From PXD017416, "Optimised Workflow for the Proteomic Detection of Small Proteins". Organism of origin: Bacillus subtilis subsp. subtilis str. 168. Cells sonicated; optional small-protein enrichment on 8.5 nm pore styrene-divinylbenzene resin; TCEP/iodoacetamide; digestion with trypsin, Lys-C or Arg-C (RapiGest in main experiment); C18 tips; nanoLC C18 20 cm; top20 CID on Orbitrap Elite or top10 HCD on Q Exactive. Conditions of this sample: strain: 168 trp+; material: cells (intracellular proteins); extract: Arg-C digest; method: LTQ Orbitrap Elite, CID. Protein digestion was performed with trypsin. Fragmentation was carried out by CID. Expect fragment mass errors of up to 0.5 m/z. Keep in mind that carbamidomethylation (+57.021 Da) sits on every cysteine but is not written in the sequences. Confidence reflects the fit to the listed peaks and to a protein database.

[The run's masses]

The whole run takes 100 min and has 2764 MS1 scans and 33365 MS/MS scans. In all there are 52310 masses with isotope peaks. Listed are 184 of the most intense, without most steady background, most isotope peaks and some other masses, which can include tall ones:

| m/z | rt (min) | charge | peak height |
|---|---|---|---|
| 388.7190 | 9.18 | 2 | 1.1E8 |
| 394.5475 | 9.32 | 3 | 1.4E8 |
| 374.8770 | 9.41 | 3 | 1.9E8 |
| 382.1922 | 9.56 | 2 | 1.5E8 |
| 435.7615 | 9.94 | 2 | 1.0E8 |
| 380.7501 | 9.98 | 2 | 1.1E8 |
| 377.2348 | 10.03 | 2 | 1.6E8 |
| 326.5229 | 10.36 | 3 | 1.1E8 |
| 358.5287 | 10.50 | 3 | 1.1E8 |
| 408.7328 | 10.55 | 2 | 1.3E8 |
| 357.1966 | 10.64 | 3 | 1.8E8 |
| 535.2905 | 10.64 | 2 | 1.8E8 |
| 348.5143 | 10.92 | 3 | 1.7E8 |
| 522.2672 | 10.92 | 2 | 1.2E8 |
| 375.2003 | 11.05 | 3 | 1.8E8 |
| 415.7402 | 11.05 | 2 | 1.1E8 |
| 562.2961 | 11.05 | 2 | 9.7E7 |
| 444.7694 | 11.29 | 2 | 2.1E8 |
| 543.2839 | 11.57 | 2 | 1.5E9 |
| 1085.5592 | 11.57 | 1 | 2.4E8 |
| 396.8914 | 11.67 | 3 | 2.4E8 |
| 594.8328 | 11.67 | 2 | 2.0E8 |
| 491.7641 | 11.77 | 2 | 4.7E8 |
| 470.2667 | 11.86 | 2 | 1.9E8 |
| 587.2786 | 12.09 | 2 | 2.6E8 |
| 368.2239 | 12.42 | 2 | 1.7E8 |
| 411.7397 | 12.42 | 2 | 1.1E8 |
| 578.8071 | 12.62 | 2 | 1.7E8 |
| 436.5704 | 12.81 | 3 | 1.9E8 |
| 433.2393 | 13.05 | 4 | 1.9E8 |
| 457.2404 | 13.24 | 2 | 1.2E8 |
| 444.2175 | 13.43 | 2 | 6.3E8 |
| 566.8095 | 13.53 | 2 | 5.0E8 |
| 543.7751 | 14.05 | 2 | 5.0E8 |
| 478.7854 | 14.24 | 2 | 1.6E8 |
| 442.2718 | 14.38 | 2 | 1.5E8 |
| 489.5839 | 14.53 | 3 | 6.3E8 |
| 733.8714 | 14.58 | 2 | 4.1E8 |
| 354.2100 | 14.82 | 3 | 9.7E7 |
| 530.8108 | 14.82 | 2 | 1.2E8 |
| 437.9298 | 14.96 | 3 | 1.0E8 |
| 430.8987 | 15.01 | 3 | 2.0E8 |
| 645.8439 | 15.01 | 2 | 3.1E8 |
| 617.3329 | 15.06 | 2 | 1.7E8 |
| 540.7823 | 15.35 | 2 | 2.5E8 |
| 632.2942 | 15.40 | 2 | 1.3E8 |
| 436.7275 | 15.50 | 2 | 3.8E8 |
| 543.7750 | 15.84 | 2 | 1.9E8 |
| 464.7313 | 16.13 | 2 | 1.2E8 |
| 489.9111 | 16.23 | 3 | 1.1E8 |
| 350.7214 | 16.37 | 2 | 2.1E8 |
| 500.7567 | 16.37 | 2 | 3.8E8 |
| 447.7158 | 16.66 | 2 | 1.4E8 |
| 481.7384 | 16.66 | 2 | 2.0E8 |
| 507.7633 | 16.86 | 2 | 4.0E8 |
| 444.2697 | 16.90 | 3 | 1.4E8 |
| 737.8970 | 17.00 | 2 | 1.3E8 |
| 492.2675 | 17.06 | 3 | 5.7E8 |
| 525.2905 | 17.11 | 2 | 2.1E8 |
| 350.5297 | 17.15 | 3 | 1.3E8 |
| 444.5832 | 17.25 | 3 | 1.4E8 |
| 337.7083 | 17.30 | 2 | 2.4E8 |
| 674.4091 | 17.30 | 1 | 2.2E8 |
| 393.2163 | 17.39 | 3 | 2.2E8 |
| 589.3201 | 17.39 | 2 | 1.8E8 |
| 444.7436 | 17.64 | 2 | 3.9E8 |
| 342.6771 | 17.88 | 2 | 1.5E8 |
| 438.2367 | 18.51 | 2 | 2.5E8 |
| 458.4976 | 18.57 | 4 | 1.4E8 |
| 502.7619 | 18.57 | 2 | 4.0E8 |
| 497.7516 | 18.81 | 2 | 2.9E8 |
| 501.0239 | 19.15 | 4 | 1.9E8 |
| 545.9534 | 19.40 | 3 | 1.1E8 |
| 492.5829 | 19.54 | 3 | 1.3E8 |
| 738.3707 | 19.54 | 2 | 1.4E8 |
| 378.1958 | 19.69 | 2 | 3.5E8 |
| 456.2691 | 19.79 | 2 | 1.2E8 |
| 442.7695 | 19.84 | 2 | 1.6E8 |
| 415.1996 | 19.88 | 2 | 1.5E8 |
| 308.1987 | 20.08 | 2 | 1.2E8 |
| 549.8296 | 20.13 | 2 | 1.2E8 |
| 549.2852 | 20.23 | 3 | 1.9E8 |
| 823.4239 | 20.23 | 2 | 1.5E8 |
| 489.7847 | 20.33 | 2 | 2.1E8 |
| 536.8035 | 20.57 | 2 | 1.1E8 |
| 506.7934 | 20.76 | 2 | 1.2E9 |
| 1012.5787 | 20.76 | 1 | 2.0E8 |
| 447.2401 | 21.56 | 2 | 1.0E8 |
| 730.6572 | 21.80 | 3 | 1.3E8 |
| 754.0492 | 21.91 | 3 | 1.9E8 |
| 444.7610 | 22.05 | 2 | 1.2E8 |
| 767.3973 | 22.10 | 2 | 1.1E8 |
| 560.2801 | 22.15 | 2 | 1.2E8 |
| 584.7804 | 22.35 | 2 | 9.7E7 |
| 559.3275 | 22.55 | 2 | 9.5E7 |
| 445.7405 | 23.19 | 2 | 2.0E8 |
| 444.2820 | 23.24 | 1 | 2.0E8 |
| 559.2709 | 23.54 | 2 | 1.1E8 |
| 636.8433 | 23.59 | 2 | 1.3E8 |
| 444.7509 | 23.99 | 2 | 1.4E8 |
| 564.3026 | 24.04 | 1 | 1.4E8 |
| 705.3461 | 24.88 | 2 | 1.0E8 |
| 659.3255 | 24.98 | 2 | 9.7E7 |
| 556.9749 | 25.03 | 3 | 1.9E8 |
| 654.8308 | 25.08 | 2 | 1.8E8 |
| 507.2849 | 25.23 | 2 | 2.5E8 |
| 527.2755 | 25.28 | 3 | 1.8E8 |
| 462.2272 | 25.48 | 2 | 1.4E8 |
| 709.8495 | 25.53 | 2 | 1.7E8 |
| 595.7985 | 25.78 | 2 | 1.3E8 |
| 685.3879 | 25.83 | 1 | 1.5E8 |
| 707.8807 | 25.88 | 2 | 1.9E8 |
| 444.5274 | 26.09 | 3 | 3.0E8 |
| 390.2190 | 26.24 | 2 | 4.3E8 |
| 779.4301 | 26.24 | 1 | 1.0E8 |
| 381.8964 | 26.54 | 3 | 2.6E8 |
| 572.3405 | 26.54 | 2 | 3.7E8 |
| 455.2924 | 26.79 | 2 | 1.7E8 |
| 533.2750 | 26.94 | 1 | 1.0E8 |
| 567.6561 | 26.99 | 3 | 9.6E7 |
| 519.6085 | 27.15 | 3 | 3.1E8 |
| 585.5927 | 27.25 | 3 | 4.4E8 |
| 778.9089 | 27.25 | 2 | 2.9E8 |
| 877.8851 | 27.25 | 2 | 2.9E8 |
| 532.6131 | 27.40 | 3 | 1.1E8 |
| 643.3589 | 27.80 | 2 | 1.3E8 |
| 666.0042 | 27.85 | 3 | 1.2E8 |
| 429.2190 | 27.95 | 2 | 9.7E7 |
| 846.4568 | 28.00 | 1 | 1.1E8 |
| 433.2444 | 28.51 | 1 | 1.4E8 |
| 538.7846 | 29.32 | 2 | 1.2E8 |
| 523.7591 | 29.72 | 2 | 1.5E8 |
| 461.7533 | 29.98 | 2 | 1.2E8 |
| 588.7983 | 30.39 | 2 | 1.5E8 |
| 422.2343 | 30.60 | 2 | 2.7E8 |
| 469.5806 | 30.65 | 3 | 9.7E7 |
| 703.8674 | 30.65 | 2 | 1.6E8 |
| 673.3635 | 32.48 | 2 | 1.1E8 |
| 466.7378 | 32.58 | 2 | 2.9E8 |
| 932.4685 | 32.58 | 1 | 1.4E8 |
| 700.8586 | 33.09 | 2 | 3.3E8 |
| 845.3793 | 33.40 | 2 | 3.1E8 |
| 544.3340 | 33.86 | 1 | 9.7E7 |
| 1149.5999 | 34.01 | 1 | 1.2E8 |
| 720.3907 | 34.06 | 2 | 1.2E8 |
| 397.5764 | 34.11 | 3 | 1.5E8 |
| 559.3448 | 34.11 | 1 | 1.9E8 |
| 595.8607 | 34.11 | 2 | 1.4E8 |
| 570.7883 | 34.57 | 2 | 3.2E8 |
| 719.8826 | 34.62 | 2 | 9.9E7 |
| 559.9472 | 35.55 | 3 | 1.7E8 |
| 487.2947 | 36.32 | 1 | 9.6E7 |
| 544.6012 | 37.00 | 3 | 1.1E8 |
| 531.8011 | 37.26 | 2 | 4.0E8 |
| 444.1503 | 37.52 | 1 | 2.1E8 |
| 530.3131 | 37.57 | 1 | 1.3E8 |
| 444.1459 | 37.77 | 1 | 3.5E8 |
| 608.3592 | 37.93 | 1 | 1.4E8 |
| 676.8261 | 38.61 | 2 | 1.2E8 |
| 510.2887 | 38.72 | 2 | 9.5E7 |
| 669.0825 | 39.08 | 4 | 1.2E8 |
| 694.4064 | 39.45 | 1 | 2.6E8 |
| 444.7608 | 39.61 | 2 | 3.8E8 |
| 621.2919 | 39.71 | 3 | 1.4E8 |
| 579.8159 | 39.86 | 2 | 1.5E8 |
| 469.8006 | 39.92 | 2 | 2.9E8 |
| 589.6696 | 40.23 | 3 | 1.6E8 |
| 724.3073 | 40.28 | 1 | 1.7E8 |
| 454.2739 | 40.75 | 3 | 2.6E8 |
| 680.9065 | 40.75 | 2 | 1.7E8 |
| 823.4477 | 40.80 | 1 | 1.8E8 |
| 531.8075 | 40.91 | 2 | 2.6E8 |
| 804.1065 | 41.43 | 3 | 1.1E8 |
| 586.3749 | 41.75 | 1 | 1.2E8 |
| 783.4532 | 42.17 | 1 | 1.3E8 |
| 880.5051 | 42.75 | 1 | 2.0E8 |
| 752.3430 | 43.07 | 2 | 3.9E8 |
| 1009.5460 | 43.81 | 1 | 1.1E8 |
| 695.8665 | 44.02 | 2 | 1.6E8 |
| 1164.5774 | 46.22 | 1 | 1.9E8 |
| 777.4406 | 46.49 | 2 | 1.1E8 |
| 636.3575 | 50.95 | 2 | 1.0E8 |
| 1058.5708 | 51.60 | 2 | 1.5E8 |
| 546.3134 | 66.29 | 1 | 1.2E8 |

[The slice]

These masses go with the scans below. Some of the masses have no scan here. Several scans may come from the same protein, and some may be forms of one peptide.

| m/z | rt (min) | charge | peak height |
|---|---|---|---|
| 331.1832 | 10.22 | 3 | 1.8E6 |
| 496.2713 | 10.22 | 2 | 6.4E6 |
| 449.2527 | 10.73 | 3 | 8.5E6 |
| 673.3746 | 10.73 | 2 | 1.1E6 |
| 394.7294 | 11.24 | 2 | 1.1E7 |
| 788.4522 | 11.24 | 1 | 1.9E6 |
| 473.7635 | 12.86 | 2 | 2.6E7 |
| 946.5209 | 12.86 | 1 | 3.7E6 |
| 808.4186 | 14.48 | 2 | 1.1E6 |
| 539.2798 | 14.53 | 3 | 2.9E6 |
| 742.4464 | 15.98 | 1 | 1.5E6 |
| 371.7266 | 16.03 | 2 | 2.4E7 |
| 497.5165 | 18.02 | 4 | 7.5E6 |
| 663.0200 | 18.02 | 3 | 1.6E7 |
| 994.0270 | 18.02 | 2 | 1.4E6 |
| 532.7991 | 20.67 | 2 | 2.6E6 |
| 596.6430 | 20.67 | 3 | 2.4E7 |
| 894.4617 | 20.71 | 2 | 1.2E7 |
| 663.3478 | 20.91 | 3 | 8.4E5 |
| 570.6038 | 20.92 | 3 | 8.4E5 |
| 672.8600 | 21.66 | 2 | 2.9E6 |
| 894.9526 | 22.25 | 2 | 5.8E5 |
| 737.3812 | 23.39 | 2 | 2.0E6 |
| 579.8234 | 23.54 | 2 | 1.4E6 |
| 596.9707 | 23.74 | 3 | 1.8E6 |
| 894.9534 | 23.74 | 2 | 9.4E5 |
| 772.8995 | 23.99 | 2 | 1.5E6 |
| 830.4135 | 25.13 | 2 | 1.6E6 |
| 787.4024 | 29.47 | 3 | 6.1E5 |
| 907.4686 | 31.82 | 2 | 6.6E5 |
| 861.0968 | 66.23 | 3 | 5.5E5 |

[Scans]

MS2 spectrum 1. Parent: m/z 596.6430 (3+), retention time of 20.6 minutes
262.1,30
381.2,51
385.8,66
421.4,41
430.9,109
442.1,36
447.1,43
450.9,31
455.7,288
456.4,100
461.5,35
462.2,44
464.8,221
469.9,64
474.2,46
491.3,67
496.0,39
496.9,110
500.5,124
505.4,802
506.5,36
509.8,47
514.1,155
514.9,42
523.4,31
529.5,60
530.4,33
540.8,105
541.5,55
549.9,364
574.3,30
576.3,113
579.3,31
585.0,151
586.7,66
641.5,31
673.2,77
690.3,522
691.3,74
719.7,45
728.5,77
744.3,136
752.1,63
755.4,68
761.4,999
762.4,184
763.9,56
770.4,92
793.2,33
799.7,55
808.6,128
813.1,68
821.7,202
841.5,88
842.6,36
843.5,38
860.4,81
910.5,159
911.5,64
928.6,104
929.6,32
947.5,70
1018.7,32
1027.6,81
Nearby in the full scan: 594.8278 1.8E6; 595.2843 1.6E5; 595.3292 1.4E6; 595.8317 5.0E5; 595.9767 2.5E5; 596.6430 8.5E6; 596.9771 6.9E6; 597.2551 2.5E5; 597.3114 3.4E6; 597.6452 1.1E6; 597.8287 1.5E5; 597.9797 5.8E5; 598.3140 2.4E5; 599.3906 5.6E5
Rank 1: TAIKQVEASVANNEADK
ID confidence: 0.99
Protein: Small ribosomal subunit protein bS20 (rpsT, P21477)
Labelled peaks: {"262.1": "y2", "462.2": "y4", "576.3": "y5", "690.3": "y6", "761.4": "y7", "381.2": "y7^2", "860.4": "y8", "430.9": "y8^2", "947.5": "y9", "509.8": "y10^2", "574.3": "y11^2", "752.1": "y14^2", "808.6": "y15^2", "641.5": "b6", "770.4": "b7", "385.8": "b7^2", "841.5": "b8", "421.4": "b8^2", "928.6": "b9", "464.8": "b9^2", "1027.6": "b10", "514.1": "b10^2", "549.9": "b11^2", "728.5": "b14^2", "763.9": "b15^2", "821.7": "b16^2", "744.3": "y7-NH3", "910.5": "b9-H2O", "455.7": "b9-H2O^2", "505.4": "b10-H2O^2", "540.8": "b11-H2O^2", "691.3": "y6 isotope", "762.4": "y7 isotope", "842.6": "b8 isotope", "929.6": "b9 isotope"}

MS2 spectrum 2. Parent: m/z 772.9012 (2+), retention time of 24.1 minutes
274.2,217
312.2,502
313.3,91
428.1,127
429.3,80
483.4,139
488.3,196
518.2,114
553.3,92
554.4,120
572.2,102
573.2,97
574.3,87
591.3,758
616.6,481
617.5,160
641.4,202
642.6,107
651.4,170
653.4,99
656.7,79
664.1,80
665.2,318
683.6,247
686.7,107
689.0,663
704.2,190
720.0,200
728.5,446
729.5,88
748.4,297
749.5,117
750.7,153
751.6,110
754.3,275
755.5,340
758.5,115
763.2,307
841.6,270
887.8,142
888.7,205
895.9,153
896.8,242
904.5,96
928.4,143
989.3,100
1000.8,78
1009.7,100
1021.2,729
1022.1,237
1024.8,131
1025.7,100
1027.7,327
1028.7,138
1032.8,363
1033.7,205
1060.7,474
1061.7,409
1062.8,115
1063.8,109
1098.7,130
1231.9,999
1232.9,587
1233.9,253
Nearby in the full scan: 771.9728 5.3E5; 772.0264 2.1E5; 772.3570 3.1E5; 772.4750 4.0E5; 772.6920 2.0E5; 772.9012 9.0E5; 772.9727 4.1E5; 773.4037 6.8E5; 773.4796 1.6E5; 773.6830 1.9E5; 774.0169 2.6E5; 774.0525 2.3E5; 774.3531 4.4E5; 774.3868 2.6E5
Relative to scan 1, this peptide measures about 243.12 Da lighter. The peaks in common include scan 1's b6, b8, b9, b10 and b14^2. Shifted by that mass: scan 1's y7 to 518.2 (y5 here), y9 to 704.2 (y7 here).
Rank 1: TAIKQVEASVANNEA
ID confidence: 0.90
Protein: Small ribosomal subunit protein bS20 (rpsT, P21477)
Labelled peaks: {"518.2": "y5", "704.2": "y7", "904.5": "y9", "641.4": "b6", "841.6": "b8", "928.4": "b9", "1027.7": "b10", "1098.7": "b11", "664.1": "b13^2", "728.5": "b14^2", "1009.7": "b10-H2O", "642.6": "b6 isotope", "1028.7": "b10 isotope"}

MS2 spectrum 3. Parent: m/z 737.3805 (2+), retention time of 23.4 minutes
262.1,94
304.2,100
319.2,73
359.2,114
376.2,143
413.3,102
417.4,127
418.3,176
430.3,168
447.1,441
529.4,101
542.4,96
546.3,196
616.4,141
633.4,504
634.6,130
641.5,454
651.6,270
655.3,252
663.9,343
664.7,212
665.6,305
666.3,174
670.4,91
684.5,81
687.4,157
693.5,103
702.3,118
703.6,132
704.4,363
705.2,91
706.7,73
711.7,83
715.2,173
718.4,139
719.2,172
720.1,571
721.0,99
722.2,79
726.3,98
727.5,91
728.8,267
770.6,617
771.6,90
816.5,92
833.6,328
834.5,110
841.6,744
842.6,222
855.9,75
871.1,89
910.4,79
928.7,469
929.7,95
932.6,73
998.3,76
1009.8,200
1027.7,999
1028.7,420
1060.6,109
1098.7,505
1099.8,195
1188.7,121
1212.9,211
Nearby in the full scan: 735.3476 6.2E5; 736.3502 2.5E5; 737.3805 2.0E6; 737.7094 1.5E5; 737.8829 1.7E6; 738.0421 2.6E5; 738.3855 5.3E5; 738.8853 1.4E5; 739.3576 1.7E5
Against scan 2, this peptide measures about 71.04 Da lighter. The peaks in common include scan 2's b6, b8, b9, b10, b11 and b13^2. Moved by the same mass: that scan's y5 to 447.1 (y4 here), y7 to 633.4 (y6 here), y9 to 833.6 (y8 here).
Rank 1: TAIKQVEASVANNE
ID confidence: 0.99
Protein: Small ribosomal subunit protein bS20 (rpsT, P21477)
Labelled peaks: {"262.1": "y2", "376.2": "y3", "447.1": "y4", "546.3": "y5", "633.4": "y6", "704.4": "y7", "833.6": "y8", "932.6": "y9", "1060.6": "y10", "1188.7": "y11", "651.6": "y12^2", "542.4": "b5", "641.5": "b6", "770.6": "b7", "841.6": "b8", "928.7": "b9", "1027.7": "b10", "1098.7": "b11", "1212.9": "b12", "663.9": "b13^2", "359.2": "y3-NH3", "728.8": "p-H2O^2", "771.6": "b7 isotope", "834.5": "y8 isotope", "842.6": "b8 isotope", "929.7": "b9 isotope", "1028.7": "b10 isotope", "1099.8": "b11 isotope"}

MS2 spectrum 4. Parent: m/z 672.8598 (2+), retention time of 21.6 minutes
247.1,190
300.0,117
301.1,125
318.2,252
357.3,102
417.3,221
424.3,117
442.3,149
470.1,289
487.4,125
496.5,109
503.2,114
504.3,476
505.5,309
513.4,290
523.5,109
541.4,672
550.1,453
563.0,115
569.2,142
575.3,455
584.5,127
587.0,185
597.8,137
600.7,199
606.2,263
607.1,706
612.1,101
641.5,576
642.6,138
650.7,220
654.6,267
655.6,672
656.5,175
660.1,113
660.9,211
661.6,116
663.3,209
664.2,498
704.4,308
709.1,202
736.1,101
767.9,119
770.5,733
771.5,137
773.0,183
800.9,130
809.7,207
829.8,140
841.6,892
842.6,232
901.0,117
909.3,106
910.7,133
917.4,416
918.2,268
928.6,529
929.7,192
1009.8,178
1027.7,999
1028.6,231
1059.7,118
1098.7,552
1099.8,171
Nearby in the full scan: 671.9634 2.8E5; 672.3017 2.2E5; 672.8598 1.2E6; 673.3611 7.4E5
Relative to scan 3, this peptide measures about 129.04 Da lighter. Shared peaks include that scan's b6, b7, b8, b9, b10 and b11. Shifted by that mass: that scan's y3 to 247.1 (y2 here), y4 to 318.2 (y3 here), y5 to 417.3 (y4 here), y6 to 504.3 (y5 here), y7 to 575.3 (y6 here).
Rank 1: TAIKQVEASVANN
ID confidence: 0.99
Protein: Small ribosomal subunit protein bS20 (rpsT, P21477)
Labelled peaks: {"247.1": "y2", "318.2": "y3", "417.3": "y4", "504.3": "y5", "575.3": "y6", "704.4": "y7", "1059.7": "y10", "587.0": "y11^2", "641.5": "b6", "770.5": "b7", "841.6": "b8", "928.6": "b9", "1027.7": "b10", "1098.7": "b11", "550.1": "b11^2", "607.1": "b12^2", "910.7": "b9-H2O", "664.2": "p-H2O^2", "642.6": "b6 isotope", "771.5": "b7 isotope", "842.6": "b8 isotope", "929.7": "b9 isotope", "1028.6": "b10 isotope", "1099.8": "b11 isotope"}

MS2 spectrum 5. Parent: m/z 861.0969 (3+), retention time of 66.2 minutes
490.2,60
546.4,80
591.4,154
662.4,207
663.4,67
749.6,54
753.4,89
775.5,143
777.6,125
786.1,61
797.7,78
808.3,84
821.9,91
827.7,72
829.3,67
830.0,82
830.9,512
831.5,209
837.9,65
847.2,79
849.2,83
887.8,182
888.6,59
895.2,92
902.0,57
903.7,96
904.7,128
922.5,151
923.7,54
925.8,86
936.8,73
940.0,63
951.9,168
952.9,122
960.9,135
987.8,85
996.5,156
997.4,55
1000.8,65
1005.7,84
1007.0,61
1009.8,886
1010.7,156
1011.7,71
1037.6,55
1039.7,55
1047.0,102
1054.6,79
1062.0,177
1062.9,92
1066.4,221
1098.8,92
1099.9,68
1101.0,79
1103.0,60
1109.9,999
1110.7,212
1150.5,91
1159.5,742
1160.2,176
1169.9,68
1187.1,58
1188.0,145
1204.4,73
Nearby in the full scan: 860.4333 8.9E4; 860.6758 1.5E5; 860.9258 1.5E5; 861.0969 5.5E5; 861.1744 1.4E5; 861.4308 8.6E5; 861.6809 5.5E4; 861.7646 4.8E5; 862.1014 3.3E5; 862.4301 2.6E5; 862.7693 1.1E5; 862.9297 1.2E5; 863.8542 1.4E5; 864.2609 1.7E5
Rank 1: TYVSIDEIPDVVKEAFIATEDAR
ID confidence: 0.99
Protein: Penicillin-binding protein 1A/1B (ponA, P39793)
Labelled peaks: {"490.2": "y4", "591.4": "y5", "662.4": "y6", "775.5": "y7", "922.5": "y8", "887.8": "y16^2", "1009.8": "y18^2", "1066.4": "y19^2", "1109.9": "y20^2", "1159.5": "y21^2", "808.3": "b7", "960.9": "b17^2", "996.5": "b18^2", "1047.0": "b19^2", "1204.4": "b22^2", "546.4": "b5-H2O", "895.2": "b16-H2O^2", "830.9": "y15^2 or b15^2", "663.4": "y6 isotope"}

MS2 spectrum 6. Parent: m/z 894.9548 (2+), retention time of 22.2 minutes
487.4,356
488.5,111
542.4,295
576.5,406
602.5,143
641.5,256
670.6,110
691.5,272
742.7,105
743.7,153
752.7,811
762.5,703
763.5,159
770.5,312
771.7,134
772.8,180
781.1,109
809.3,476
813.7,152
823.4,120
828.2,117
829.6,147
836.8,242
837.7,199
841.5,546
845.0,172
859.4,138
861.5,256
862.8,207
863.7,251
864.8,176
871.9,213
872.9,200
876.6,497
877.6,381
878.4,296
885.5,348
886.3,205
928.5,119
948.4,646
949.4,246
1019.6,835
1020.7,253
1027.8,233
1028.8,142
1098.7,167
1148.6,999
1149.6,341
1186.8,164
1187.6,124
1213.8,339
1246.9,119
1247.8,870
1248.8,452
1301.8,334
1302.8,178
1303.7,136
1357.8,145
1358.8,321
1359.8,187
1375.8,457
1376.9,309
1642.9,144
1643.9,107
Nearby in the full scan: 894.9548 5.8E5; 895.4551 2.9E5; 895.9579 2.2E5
Against scan 1, the neutral mass is about 0.99 Da heavier. The peaks in common include that scan's b6, b7, b8, b9, b10 and y5.
Rank 1: TAIKQVEASVAN[+0.9840]NEADK
ID confidence: 0.95
Protein: Small ribosomal subunit protein bS20 (rpsT, P21477)
Labelled peaks: {"576.5": "y5", "691.5": "y6", "762.5": "y7", "861.5": "y8", "948.4": "y9", "1019.6": "y10", "1148.6": "y11", "1247.8": "y12", "1375.8": "y13", "809.3": "y15^2", "542.4": "b5", "641.5": "b6", "770.5": "b7", "841.5": "b8", "928.5": "b9", "1027.8": "b10", "1098.7": "b11", "1213.8": "b12", "1642.9": "b16", "1357.8": "y13-H2O", "742.7": "a7", "752.7": "y14^2 or b7-H2O", "763.5": "y7 isotope", "771.7": "b7 isotope", "949.4": "y9 isotope", "1020.7": "y10 isotope", "1028.8": "b10 isotope", "1149.6": "y11 isotope", "1248.8": "y12 isotope", "1376.9": "y13 isotope", "1643.9": "b16 isotope"}

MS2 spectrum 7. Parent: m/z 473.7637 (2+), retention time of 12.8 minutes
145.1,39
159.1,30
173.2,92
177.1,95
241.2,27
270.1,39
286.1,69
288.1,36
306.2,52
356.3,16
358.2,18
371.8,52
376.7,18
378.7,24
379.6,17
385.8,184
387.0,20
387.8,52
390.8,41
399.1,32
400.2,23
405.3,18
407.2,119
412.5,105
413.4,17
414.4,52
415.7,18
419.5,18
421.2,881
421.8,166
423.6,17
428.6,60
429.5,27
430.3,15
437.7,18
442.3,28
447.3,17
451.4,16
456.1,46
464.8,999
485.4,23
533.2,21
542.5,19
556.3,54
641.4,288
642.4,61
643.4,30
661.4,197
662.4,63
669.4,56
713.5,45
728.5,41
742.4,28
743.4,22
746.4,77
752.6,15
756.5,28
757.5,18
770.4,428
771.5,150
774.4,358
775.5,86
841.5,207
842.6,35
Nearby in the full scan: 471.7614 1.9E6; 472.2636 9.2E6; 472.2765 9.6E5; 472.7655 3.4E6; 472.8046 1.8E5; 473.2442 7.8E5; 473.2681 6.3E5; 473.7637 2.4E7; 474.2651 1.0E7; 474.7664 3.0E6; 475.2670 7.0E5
Relative to scan 4, the neutral mass is about 398.19 Da lighter. The peaks in common include scan 4's b6, b7 and b8. Moved by the same mass, divided by the ion's charge: that scan's y6 to 177.1 (y2 here), y7 to 306.2 (y3 here), y10 to 661.4 (y6 here), y11^2 to 387.8 (y7^2 here).
Rank 1: TAIKQVEAS
ID confidence: 0.99
Protein: Small ribosomal subunit protein bS20 (rpsT, P21477)
Labelled peaks: {"177.1": "y2", "306.2": "y3", "533.2": "y5", "661.4": "y6", "774.4": "y7", "387.8": "y7^2", "173.2": "b2", "286.1": "b3", "641.4": "b6", "770.4": "b7", "385.8": "b7^2", "841.5": "b8", "421.2": "b8^2", "159.1": "y2-H2O", "288.1": "y3-H2O", "756.5": "y7-H2O", "145.1": "a2", "742.4": "a7", "464.8": "p-H2O^2", "642.4": "b6 isotope", "662.4": "y6 isotope", "771.5": "b7 isotope", "775.5": "y7 isotope", "842.6": "b8 isotope"}

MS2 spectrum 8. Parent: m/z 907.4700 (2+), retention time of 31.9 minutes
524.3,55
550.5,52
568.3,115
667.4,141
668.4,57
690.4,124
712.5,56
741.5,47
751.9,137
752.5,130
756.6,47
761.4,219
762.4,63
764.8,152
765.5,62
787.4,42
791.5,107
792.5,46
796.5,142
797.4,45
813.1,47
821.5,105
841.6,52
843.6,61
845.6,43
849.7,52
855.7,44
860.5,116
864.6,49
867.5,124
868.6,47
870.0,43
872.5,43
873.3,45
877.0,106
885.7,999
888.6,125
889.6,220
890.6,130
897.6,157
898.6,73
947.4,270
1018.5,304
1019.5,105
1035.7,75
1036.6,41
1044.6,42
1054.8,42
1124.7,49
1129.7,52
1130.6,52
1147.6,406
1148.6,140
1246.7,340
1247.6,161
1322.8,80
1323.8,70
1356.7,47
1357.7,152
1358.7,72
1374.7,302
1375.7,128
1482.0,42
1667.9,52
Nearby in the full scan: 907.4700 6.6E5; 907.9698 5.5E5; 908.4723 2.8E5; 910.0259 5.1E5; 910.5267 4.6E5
Relative to scan 1, this peptide measures about 26.02 Da heavier. Recurring here: scan 1's y6, y7, y8, y9 and y14^2. Shifted by that mass: that scan's b6 to 667.4, b7 to 796.5, b8 to 867.5.
Rank 1: [+26.0157]-TAIKQVEASVANNEADK
ID confidence: 0.55
Competing matches: none of these (0.45)
Protein: Small ribosomal subunit protein bS20 (rpsT, P21477), if the peptide is right
Labelled peaks: {"690.4": "y6", "761.4": "y7", "860.5": "y8", "947.4": "y9", "1018.5": "y10", "1147.6": "y11", "1246.7": "y12", "1374.7": "y13", "751.9": "y14^2", "568.3": "b5", "667.4": "b6", "796.5": "b7", "867.5": "b8", "1124.7": "b11", "1667.9": "b16", "1356.7": "y13-H2O", "1357.7": "y13-NH3", "550.5": "b5-H2O", "1035.7": "b10-H2O", "668.4": "b6 isotope", "762.4": "y7 isotope", "797.4": "b7 isotope", "868.6": "b8 isotope", "1019.5": "y10 isotope", "1148.6": "y11 isotope", "1247.6": "y12 isotope", "1358.7": "y13-NH3 isotope", "1375.7": "y13 isotope"}

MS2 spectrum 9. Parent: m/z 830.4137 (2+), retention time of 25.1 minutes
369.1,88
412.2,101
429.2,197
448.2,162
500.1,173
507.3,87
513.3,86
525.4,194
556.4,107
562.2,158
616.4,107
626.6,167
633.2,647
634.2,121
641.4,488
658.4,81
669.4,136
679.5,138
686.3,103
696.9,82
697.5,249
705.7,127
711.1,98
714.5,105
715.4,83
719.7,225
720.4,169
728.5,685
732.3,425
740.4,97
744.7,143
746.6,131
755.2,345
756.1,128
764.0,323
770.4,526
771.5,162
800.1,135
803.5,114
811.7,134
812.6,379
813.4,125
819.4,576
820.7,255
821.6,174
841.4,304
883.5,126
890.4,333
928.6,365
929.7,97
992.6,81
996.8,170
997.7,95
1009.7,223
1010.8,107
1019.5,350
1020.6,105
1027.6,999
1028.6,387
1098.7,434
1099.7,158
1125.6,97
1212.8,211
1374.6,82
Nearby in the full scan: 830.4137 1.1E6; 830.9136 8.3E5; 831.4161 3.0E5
Compared with scan 2, this peptide measures about 115.02 Da heavier. Recurring here: that scan's b6, b8, b9, b10, b11 and b14^2. Shifted by that mass: that scan's y5 to 633.2 (y6 here), y7 to 819.4 (y8 here), y9 to 1019.5 (y10 here).
Rank 1: TAIKQVEASVANNEAD
ID confidence: 0.99
Protein: Small ribosomal subunit protein bS20 (rpsT, P21477)
Labelled peaks: {"448.2": "y4", "562.2": "y5", "633.2": "y6", "732.3": "y7", "819.4": "y8", "890.4": "y9", "1019.5": "y10", "1374.6": "y13", "744.7": "y14^2", "641.4": "b6", "770.4": "b7", "841.4": "b8", "928.6": "b9", "1027.6": "b10", "1098.7": "b11", "1212.8": "b12", "728.5": "b14^2", "764.0": "b15^2", "525.4": "b5-NH3", "1009.7": "b10-H2O", "634.2": "y6 isotope", "771.5": "b7 isotope", "929.7": "b9 isotope", "1010.8": "b10-H2O isotope", "1020.6": "y10 isotope", "1028.6": "b10 isotope", "1099.7": "b11 isotope"}

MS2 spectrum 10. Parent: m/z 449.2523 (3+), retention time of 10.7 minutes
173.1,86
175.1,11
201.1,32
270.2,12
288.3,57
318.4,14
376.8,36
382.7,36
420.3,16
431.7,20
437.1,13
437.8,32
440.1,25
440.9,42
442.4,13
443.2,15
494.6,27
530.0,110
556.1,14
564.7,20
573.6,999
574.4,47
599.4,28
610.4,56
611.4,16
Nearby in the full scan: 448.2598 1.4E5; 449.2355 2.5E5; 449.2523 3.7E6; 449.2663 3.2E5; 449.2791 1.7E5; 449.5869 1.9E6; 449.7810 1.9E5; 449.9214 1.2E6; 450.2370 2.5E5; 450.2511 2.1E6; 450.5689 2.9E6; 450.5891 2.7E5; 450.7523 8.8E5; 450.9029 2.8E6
Rank 1: SLSAEEQKVAKR
ID confidence: 0.90
Protein: Penicillin-binding protein 1A/1B (ponA, P39793)
Labelled peaks: {"494.6": "y8^2", "530.0": "y9^2", "573.6": "y10^2", "382.7": "y10^3", "201.1": "b2", "288.3": "b3", "173.1": "a2"}

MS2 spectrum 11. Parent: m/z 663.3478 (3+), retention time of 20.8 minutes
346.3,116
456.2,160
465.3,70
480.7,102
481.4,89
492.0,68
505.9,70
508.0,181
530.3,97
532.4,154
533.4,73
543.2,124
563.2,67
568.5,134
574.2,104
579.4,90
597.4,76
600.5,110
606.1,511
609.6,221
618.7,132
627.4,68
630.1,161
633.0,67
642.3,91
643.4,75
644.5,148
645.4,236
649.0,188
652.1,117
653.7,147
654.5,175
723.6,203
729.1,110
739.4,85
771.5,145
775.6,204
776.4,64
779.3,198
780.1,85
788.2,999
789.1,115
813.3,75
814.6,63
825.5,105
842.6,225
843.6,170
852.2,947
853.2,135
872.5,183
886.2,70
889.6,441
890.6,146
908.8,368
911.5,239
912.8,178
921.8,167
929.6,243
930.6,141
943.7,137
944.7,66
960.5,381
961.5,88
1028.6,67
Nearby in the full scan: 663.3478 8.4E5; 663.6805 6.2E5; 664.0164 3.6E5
Against scan 1, this peptide measures about 200.11 Da heavier. Moved by the same mass, divided by the ion's charge: that scan's b16^2 to 921.8 (b18^2 here), y10^2 to 609.6 (y12^2 here), y14^2 to 852.2 (y16^2 here), y15^2 to 908.8 (y17^2 here).
Rank 1: TAIKQ[+0.9840]VEASVANNEADKAK
ID confidence: 0.98
Protein: Small ribosomal subunit protein bS20 (rpsT, P21477)
Labelled peaks: {"346.3": "y3", "532.4": "y5", "775.6": "y7", "889.6": "y8", "960.5": "y9", "530.3": "y10^2", "574.2": "y11^2", "609.6": "y12^2", "723.6": "y14^2", "788.2": "y15^2", "852.2": "y16^2", "908.8": "y17^2", "606.1": "y17^3", "771.5": "b7", "842.6": "b8", "929.6": "b9", "465.3": "b9^2", "1028.6": "b10", "729.1": "b14^2", "886.2": "b17^2", "921.8": "b18^2", "872.5": "y8-NH3", "825.5": "b8-NH3", "505.9": "b10-H2O^2", "814.6": "a8", "533.4": "y5 isotope", "776.4": "y7 isotope", "890.6": "y8 isotope", "930.6": "b9 isotope", "961.5": "y9 isotope"}

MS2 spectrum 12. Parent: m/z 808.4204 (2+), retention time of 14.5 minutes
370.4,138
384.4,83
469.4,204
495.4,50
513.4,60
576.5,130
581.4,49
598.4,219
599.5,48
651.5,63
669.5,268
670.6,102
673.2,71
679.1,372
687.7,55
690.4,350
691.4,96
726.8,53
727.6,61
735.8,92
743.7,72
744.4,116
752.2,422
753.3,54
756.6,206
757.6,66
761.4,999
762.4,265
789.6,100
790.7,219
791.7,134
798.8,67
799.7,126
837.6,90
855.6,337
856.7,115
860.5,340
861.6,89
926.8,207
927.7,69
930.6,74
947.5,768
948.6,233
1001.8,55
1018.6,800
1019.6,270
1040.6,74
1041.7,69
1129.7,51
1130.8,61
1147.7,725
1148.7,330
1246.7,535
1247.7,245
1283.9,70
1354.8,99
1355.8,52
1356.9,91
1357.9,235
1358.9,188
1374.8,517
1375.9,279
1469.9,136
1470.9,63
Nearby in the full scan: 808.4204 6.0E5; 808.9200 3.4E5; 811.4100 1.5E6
Compared with scan 1, this peptide measures about 172.08 Da lighter. Recurring here: that scan's y5, y6, y7, y8, y9 and y14^2. Moved by the same mass: that scan's b6 to 469.4 (b4 here), b7 to 598.4 (b5 here), b8 to 669.5 (b6 here), b9 to 756.6 (b7 here), b10 to 855.6 (b8 here).
Rank 1: IKQVEASVANNEADK
ID confidence: 0.99
Protein: Small ribosomal subunit protein bS20 (rpsT, P21477)
Labelled peaks: {"576.5": "y5", "690.4": "y6", "761.4": "y7", "860.5": "y8", "947.5": "y9", "1018.6": "y10", "1147.7": "y11", "1246.7": "y12", "1374.8": "y13", "752.2": "y14^2", "370.4": "b3", "469.4": "b4", "598.4": "b5", "669.5": "b6", "756.6": "b7", "855.6": "b8", "926.8": "b9", "1040.6": "b10", "1283.9": "b12", "1354.8": "b13", "1469.9": "b14", "744.4": "y7-NH3", "930.6": "y9-NH3", "1129.7": "y11-H2O", "679.1": "y13-H2O^2", "581.4": "b5-NH3", "651.5": "b6-H2O", "837.6": "b8-H2O", "799.7": "p-H2O^2", "599.5": "b5 isotope", "670.6": "b6 isotope", "691.4": "y6 isotope", "757.6": "b7 isotope", "762.4": "y7 isotope", "856.7": "b8 isotope", "861.6": "y8 isotope", "927.7": "b9 isotope", "948.6": "y9 isotope", "1019.6": "y10 isotope", "1148.7": "y11 isotope", "1247.7": "y12 isotope", "1355.8": "b13 isotope", "1375.9": "y13 isotope", "1470.9": "b14 isotope"}

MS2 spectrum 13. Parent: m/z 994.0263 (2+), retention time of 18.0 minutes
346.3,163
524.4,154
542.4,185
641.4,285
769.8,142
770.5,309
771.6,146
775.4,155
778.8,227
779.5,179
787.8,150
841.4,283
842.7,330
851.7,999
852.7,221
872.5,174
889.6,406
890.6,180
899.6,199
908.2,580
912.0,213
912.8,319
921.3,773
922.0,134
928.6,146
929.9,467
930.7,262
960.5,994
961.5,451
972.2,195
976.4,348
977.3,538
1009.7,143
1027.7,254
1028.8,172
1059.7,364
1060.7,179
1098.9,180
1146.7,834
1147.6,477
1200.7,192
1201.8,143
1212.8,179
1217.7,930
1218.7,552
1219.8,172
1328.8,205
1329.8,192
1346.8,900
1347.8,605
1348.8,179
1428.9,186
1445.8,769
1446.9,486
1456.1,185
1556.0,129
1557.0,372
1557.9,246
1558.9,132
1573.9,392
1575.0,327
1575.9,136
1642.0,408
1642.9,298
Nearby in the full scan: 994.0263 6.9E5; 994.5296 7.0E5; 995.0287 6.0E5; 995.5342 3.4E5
Compared with scan 11, this peptide measures about 0.98 Da lighter. Shared peaks include scan 11's b18^2, y3, y7, y8, y9 and y15^2.
Rank 1: TAIKQVEASVANNEADKAK
ID confidence: 0.99
Protein: Small ribosomal subunit protein bS20 (rpsT, P21477)
Labelled peaks: {"346.3": "y3", "775.4": "y7", "889.6": "y8", "960.5": "y9", "1059.7": "y10", "1146.7": "y11", "1217.7": "y12", "1346.8": "y13", "1445.8": "y14", "1573.9": "y15", "787.8": "y15^2", "851.7": "y16^2", "908.2": "y17^2", "542.4": "b5", "641.4": "b6", "770.5": "b7", "841.4": "b8", "928.6": "b9", "1027.7": "b10", "1098.9": "b11", "1212.8": "b12", "1642.0": "b16", "921.3": "b18^2", "872.5": "y8-NH3", "1200.7": "y12-NH3", "1328.8": "y13-H2O", "524.4": "b5-H2O", "1009.7": "b10-H2O", "771.6": "b7 isotope", "890.6": "y8 isotope", "961.5": "y9 isotope", "1028.8": "b10 isotope", "1060.7": "y10 isotope", "1147.6": "y11 isotope", "1201.8": "y12-NH3 isotope", "1218.7": "y12 isotope", "1347.8": "y13 isotope", "1446.9": "y14 isotope", "1575.0": "y15 isotope", "1642.9": "b16 isotope"}

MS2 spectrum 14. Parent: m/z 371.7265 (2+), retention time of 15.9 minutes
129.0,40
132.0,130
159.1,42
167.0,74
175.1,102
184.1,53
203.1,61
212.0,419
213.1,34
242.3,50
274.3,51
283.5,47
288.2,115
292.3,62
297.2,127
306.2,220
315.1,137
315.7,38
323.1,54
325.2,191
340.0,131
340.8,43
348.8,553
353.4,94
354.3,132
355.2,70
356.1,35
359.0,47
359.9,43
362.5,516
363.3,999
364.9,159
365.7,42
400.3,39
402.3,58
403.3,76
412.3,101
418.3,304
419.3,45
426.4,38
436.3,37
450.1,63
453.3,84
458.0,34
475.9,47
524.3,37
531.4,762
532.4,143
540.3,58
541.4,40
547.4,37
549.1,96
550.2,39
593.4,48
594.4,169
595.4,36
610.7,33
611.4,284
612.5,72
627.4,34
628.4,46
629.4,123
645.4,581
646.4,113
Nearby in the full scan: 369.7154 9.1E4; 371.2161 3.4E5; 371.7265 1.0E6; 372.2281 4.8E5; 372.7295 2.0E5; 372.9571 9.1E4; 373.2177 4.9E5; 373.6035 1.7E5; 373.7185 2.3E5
Rank 1: PNIKSAI
ID confidence: 0.99
Protein: Small ribosomal subunit protein bS20 (rpsT, P21477)
Labelled peaks: {"132.0": "y1", "203.1": "y2", "418.3": "y4", "531.4": "y5", "645.4": "y6", "212.0": "b2", "325.2": "b3", "453.3": "b4", "540.3": "b5", "611.4": "b6", "306.2": "b6^2", "400.3": "y4-H2O", "627.4": "y6-H2O", "628.4": "y6-NH3", "436.3": "b4-NH3", "593.4": "b6-H2O", "594.4": "b6-NH3", "184.1": "a2", "297.2": "a3", "362.5": "p-H2O^2", "419.3": "y4 isotope", "532.4": "y5 isotope", "595.4": "b6-NH3 isotope", "612.5": "b6 isotope", "646.4": "y6 isotope"}

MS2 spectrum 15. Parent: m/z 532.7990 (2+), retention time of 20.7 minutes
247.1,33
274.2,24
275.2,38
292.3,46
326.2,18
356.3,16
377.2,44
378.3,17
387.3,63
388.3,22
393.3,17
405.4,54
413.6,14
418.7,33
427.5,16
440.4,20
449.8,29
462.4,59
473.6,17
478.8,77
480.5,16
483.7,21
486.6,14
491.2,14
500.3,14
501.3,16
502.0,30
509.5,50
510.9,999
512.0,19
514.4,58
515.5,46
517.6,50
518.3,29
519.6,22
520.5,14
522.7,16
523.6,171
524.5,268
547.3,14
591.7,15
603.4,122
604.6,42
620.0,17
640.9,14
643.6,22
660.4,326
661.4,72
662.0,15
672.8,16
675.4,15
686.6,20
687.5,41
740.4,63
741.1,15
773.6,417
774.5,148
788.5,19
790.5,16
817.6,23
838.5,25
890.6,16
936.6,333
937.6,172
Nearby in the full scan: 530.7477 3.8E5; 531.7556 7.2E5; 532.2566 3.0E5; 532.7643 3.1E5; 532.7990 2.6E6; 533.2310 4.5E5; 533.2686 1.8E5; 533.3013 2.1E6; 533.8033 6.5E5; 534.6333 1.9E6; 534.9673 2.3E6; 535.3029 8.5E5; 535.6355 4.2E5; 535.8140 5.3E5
Rank 1: KYLGPISMR
ID confidence: 0.99
Protein: Penicillin-binding protein 1A/1B (ponA, P39793)
Labelled peaks: {"603.4": "y5", "660.4": "y6", "773.6": "y7", "936.6": "y8", "292.3": "b2", "405.4": "b3", "462.4": "b4", "274.2": "b2-H2O", "275.2": "b2-NH3", "523.6": "p-H2O^2", "604.6": "y5 isotope", "661.4": "y6 isotope", "774.5": "y7 isotope", "937.6": "y8 isotope"}

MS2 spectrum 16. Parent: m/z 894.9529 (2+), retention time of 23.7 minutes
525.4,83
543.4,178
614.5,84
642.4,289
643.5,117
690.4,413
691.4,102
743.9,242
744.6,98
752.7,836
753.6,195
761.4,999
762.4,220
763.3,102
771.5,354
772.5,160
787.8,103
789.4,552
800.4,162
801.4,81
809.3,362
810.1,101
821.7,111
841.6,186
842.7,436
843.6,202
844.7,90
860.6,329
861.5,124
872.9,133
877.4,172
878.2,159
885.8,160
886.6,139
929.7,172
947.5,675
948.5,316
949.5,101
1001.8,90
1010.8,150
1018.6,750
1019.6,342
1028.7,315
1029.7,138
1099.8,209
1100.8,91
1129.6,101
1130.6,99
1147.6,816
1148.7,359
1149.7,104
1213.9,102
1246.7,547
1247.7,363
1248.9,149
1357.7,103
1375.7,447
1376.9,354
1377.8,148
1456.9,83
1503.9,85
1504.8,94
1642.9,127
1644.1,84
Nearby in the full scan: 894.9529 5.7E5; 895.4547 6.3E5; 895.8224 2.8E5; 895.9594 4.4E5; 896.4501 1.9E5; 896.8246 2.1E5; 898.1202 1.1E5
The same precursor as scan 6. A modification may sit on another residue here, which would move the fragments between the two sites. Shared peaks include scan 6's b12, b16, y13 and y15^2.
Rank 1: TAIKQ[+0.9840]VEASVANNEADK
ID confidence: 0.99
Protein: Small ribosomal subunit protein bS20 (rpsT, P21477)
Labelled peaks: {"690.4": "y6", "761.4": "y7", "860.6": "y8", "947.5": "y9", "1018.6": "y10", "1147.6": "y11", "1246.7": "y12", "1375.7": "y13", "1503.9": "y14", "752.7": "y14^2", "809.3": "y15^2", "543.4": "b5", "642.4": "b6", "771.5": "b7", "842.7": "b8", "929.7": "b9", "1028.7": "b10", "1099.8": "b11", "1213.9": "b12", "1456.9": "b14", "1642.9": "b16", "1129.6": "y11-H2O", "1357.7": "y13-H2O", "525.4": "b5-H2O", "614.5": "a6", "643.5": "b6 isotope", "691.4": "y6 isotope", "762.4": "y7 isotope", "772.5": "b7 isotope", "843.6": "b8 isotope", "861.5": "y8 isotope", "948.5": "y9 isotope", "1019.6": "y10 isotope", "1029.7": "b10 isotope", "1100.8": "b11 isotope", "1148.7": "y11 isotope", "1247.7": "y12 isotope", "1376.9": "y13 isotope", "1504.8": "y14 isotope", "1644.1": "b16 isotope"}

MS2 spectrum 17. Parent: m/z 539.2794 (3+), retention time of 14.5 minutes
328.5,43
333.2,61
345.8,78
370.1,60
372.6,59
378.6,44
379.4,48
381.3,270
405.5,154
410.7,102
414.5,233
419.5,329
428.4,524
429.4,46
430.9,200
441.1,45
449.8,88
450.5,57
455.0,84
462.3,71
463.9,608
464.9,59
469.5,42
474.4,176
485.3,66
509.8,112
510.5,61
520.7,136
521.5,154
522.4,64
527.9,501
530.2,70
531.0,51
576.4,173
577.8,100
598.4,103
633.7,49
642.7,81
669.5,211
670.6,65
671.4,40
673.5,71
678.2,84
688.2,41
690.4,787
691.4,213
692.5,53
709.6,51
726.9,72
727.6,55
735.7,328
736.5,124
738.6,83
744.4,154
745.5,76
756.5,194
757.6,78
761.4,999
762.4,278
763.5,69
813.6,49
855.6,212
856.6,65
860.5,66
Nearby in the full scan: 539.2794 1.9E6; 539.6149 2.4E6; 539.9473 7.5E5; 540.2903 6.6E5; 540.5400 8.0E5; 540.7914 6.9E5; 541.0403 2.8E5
Same neutral mass as scan 12, at another charge and at about the same time. Recurring here: scan 12's b5, b6, b7, b8, y5, y6, y7 and y8.
Rank 1: IKQVEASVANNEADK
ID confidence: 0.99
Protein: Small ribosomal subunit protein bS20 (rpsT, P21477)
Labelled peaks: {"462.3": "y4", "576.4": "y5", "690.4": "y6", "761.4": "y7", "381.3": "y7^2", "860.5": "y8", "430.9": "y8^2", "474.4": "y9^2", "509.8": "y10^2", "469.5": "b4", "598.4": "b5", "669.5": "b6", "756.5": "b7", "855.6": "b8", "428.4": "b8^2", "463.9": "b9^2", "577.8": "b11^2", "642.7": "b12^2", "678.2": "b13^2", "735.7": "b14^2", "744.4": "y7-NH3", "419.5": "b8-H2O^2", "455.0": "b9-H2O^2", "670.6": "b6 isotope", "691.4": "y6 isotope", "745.5": "y7-NH3 isotope", "757.6": "b7 isotope", "762.4": "y7 isotope", "856.6": "b8 isotope"}

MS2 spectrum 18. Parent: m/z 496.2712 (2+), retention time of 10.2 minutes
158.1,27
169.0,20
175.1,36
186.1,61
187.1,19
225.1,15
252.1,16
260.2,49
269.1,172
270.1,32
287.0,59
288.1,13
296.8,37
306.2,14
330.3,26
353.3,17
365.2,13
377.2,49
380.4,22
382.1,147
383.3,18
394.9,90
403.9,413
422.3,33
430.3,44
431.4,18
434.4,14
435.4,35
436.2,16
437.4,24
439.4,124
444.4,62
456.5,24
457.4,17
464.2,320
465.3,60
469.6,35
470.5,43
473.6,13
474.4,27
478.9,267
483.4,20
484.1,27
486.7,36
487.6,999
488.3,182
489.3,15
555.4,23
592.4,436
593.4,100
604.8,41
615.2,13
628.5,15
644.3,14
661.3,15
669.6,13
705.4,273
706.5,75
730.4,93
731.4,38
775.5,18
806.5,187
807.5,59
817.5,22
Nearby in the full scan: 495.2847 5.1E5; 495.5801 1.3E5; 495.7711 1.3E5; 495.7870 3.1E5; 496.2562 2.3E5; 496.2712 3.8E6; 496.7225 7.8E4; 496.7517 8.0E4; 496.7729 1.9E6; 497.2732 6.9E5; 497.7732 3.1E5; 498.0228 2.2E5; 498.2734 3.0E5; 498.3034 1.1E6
Rank 1: NATIKSAMR
ID confidence: 0.99
Protein: Small ribosomal subunit protein bS20 (rpsT, P21477)
Labelled peaks: {"175.1": "y1", "306.2": "y2", "377.2": "y3", "464.2": "y4", "592.4": "y5", "296.8": "y5^2", "705.4": "y6", "806.5": "y7", "403.9": "y7^2", "439.4": "y8^2", "186.1": "b2", "287.0": "b3", "817.5": "b8", "394.9": "y7-H2O^2", "169.0": "b2-NH3", "269.1": "b3-H2O", "382.1": "b4-H2O", "487.6": "p-H2O^2", "465.3": "y4 isotope", "593.4": "y5 isotope", "706.5": "y6 isotope", "807.5": "y7 isotope"}

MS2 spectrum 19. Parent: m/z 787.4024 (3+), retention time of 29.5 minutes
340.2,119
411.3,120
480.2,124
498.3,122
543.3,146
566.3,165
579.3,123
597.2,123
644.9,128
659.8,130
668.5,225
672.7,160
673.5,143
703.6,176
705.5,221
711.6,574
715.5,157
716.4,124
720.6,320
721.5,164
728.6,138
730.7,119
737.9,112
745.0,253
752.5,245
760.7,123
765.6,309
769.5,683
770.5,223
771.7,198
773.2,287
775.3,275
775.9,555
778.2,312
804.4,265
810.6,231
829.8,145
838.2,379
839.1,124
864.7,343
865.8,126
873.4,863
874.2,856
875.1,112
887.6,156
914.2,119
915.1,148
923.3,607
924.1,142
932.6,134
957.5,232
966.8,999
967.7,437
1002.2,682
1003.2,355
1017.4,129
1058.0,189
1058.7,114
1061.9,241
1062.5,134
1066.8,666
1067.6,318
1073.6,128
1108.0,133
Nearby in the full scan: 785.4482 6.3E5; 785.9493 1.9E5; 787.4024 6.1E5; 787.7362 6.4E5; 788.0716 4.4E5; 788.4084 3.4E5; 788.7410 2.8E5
Rank 1: Q[+0.9840]VEASVANNEADKAKTALTEAAK
ID confidence: 0.35
Competing matches: QVEASVANNEADKAKTALTEAAK via the M+1 peak (0.25); QVEASVANN[+0.9840]EADKAKTALTEAAK (0.20); QVEASVAN[+0.9840]NEADKAKTALTEAAK (0.10)
Protein: Small ribosomal subunit protein bS20 (rpsT, P21477)
Labelled peaks (top candidate): {"703.6": "y7", "804.4": "y8", "932.6": "y9", "566.3": "y11^2", "659.8": "y13^2", "838.2": "y16^2", "873.4": "y17^2", "923.3": "y18^2", "966.8": "y19^2", "1002.2": "y20^2", "1066.8": "y21^2", "711.6": "y21^3", "340.2": "b3-H2O", "411.3": "b4-H2O", "597.2": "b6-H2O", "864.7": "b17^2 or y17-H2O^2"}

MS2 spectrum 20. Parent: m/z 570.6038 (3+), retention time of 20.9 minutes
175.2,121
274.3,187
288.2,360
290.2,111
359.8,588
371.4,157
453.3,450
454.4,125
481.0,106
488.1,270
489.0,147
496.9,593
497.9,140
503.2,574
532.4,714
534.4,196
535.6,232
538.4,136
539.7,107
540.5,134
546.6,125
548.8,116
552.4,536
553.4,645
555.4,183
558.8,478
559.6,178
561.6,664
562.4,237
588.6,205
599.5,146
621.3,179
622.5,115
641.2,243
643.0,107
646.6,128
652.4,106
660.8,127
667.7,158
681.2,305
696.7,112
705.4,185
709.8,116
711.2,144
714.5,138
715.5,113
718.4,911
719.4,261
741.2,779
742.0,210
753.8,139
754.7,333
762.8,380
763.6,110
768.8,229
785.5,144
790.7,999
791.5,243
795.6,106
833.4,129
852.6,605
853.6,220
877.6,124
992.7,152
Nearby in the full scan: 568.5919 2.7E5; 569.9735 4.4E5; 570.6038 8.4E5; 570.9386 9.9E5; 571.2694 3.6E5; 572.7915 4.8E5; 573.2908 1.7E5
Rank 1: DSFGKLTKDPSDEDR
ID confidence: 0.99
Protein: Flotillin-like protein FloA (floA, P54466)
Labelled peaks: {"175.2": "y1", "290.2": "y2", "534.4": "y4", "621.3": "y5", "718.4": "y6", "359.8": "y6^2", "833.4": "y7", "652.4": "y11^2", "681.2": "y12^2", "754.7": "y13^2", "503.2": "y13^3", "877.6": "b8", "496.9": "b9^2", "646.6": "b12^2", "711.2": "b13^2", "588.6": "y10^2 or b11^2", "719.4": "y6 isotope"}

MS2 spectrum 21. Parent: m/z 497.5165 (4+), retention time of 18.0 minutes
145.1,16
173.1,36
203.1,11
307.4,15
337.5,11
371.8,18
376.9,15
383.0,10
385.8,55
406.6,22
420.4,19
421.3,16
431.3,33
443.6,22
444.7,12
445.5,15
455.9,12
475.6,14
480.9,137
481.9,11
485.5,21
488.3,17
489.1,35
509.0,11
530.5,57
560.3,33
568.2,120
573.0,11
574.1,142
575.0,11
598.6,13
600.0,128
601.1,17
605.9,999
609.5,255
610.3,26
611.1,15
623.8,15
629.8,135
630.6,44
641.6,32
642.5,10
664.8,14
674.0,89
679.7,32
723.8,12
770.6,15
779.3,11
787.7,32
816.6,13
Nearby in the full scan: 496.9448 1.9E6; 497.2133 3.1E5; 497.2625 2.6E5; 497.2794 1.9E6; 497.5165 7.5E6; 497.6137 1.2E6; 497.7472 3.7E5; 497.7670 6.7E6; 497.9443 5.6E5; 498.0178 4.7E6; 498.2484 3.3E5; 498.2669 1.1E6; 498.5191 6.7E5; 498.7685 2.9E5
Against scan 11, this peptide measures about 0.98 Da lighter. The peaks in common include that scan's y10^2, y11^2, y12^2, y15^2 and y17^3.
Rank 1: TAIKQVEASVANNEADKAK
ID confidence: 0.99
Protein: Small ribosomal subunit protein bS20 (rpsT, P21477)
Labelled peaks: {"480.9": "y9^2", "530.5": "y10^2", "574.1": "y11^2", "609.5": "y12^2", "406.6": "y12^3", "674.0": "y13^2", "787.7": "y15^2", "568.2": "y16^3", "605.9": "y17^3", "629.8": "y18^3", "173.1": "b2", "641.6": "b6", "385.8": "b7^2", "642.5": "b6 isotope"}

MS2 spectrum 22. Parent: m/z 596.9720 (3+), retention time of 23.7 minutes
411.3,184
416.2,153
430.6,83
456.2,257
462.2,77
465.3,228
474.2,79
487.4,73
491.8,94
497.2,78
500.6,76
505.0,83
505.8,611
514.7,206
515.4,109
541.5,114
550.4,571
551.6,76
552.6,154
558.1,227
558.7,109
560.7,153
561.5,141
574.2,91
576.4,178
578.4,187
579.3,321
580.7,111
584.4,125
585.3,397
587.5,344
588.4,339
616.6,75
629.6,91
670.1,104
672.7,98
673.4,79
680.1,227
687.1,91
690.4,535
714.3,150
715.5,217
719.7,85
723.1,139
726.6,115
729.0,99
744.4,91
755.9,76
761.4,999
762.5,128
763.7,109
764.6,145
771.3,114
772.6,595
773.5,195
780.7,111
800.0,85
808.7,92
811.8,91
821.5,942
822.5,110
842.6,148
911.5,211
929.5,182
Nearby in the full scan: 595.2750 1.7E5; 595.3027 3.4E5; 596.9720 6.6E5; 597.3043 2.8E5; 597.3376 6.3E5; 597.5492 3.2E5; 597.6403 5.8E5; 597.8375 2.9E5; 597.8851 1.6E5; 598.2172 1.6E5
The same neutral mass as scan 16, at another charge and at about the same time. Shared peaks include scan 16's b7, b8, b9, y6 and y7.
Rank 1: TAIKQ[+0.9840]VEASVANNEADK
ID confidence: 0.90
Protein: Small ribosomal subunit protein bS20 (rpsT, P21477)
Labelled peaks: {"462.2": "y4", "576.4": "y5", "690.4": "y6", "761.4": "y7", "474.2": "y9^2", "574.2": "y11^2", "771.3": "b7", "842.6": "b8", "929.5": "b9", "514.7": "b10^2", "550.4": "b11^2", "729.0": "b14^2", "764.6": "b15^2", "673.4": "y6-NH3", "505.8": "b10-H2O^2", "465.3": "b9^2 or y9-H2O^2", "762.5": "y7 isotope"}

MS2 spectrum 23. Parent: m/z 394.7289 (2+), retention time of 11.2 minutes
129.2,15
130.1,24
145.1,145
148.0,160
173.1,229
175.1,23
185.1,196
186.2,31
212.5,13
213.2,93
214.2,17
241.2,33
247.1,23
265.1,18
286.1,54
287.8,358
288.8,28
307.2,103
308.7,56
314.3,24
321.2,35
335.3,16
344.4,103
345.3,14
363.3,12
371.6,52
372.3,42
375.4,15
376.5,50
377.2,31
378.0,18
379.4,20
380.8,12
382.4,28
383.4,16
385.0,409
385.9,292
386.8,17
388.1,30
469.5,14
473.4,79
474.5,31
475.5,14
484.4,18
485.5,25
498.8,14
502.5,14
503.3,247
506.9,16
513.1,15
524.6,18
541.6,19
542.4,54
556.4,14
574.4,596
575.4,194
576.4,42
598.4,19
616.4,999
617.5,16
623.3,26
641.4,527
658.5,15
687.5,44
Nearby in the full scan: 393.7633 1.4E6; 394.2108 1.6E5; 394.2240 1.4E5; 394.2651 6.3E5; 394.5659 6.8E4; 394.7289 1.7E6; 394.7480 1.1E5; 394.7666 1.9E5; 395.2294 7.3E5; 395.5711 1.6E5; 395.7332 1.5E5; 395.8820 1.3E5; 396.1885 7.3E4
Compared with scan 7, the neutral mass is about 158.07 Da lighter. Recurring here: scan 7's b2, b3 and b6. Shifted by that mass, divided by the ion's charge: that scan's y3 to 148.0 (y1 here), y6 to 503.3 (y4 here), y7 to 616.4 (y5 here), y7^2 to 308.7 (y5^2 here).
Rank 1: TAIKQVE
ID confidence: 0.99
Protein: Small ribosomal subunit protein bS20 (rpsT, P21477)
Labelled peaks: {"148.0": "y1", "247.1": "y2", "503.3": "y4", "616.4": "y5", "308.7": "y5^2", "687.5": "y6", "344.4": "y6^2", "173.1": "b2", "286.1": "b3", "542.4": "b5", "641.4": "b6", "130.1": "y1-H2O", "145.1": "a2", "617.5": "y5 isotope"}

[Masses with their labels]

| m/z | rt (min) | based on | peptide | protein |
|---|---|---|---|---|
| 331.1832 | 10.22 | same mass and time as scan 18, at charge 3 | NATIKSAMR | rpsT |
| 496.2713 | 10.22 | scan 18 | NATIKSAMR | rpsT |
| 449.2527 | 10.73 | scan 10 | SLSAEEQKVAKR | ponA |
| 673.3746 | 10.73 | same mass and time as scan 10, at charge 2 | SLSAEEQKVAKR | ponA |
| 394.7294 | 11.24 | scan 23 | TAIKQVE | rpsT |
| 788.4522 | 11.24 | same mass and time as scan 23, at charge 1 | TAIKQVE | rpsT |
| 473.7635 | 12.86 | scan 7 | TAIKQVEAS | rpsT |
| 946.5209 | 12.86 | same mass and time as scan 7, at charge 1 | TAIKQVEAS | rpsT |
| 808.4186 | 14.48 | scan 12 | IKQVEASVANNEADK | rpsT |
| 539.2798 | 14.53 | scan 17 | IKQVEASVANNEADK | rpsT |
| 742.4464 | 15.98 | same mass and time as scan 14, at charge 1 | PNIKSAI | rpsT |
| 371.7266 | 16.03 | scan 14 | PNIKSAI | rpsT |
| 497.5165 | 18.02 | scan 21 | TAIKQVEASVANNEADKAK | rpsT |
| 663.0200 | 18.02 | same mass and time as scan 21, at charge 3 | TAIKQVEASVANNEADKAK | rpsT |
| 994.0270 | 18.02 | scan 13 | TAIKQVEASVANNEADKAK | rpsT |
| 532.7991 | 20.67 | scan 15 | KYLGPISMR | ponA |
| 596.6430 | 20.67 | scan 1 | TAIKQVEASVANNEADK | rpsT |
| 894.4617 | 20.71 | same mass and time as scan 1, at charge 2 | TAIKQVEASVANNEADK | rpsT |
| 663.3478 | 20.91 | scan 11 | TAIKQ[+0.9840]VEASVANNEADKAK | rpsT |
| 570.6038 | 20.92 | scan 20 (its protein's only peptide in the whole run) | DSFGKLTKDPSDEDR | floA (rests on one peptide) |
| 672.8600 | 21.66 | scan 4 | TAIKQVEASVANN | rpsT |
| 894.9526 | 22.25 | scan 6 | TAIKQVEASVAN[+0.9840]NEADK | rpsT |
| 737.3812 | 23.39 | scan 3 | TAIKQVEASVANNE | rpsT |
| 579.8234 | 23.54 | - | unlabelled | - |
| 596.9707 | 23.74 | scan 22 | TAIKQ[+0.9840]VEASVANNEADK | rpsT |
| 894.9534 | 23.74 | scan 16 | TAIKQ[+0.9840]VEASVANNEADK | rpsT |
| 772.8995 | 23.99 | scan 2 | TAIKQVEASVANNEA | rpsT |
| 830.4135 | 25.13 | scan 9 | TAIKQVEASVANNEAD | rpsT |
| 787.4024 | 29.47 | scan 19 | Q[+0.9840]VEASVANNEADKAKTALTEAAK (modification uncertain) | rpsT |
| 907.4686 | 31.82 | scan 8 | [+26.0157]-TAIKQVEASVANNEADK (uncertain) | rpsT, if the peptide is right |
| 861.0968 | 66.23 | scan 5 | TYVSIDEIPDVVKEAFIATEDAR | ponA |

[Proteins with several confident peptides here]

- Scans 1, 2, 3, 4, 6, 7, 9, 11, 12, 13, 14, 16, 17, 18, 19, 21, 22 and 23: 12 peptides of Small ribosomal subunit protein bS20 (rpsT, P21477). These scans cover residues 2-8 and 21-56 of its 88 residues. Scan 8 may belong here too.
- Scans 5, 10 and 15: 3 peptides of Penicillin-binding protein 1A/1B (ponA, P39793). These scans cover residues 96-118, 432-440 and 623-634 of its 914 residues.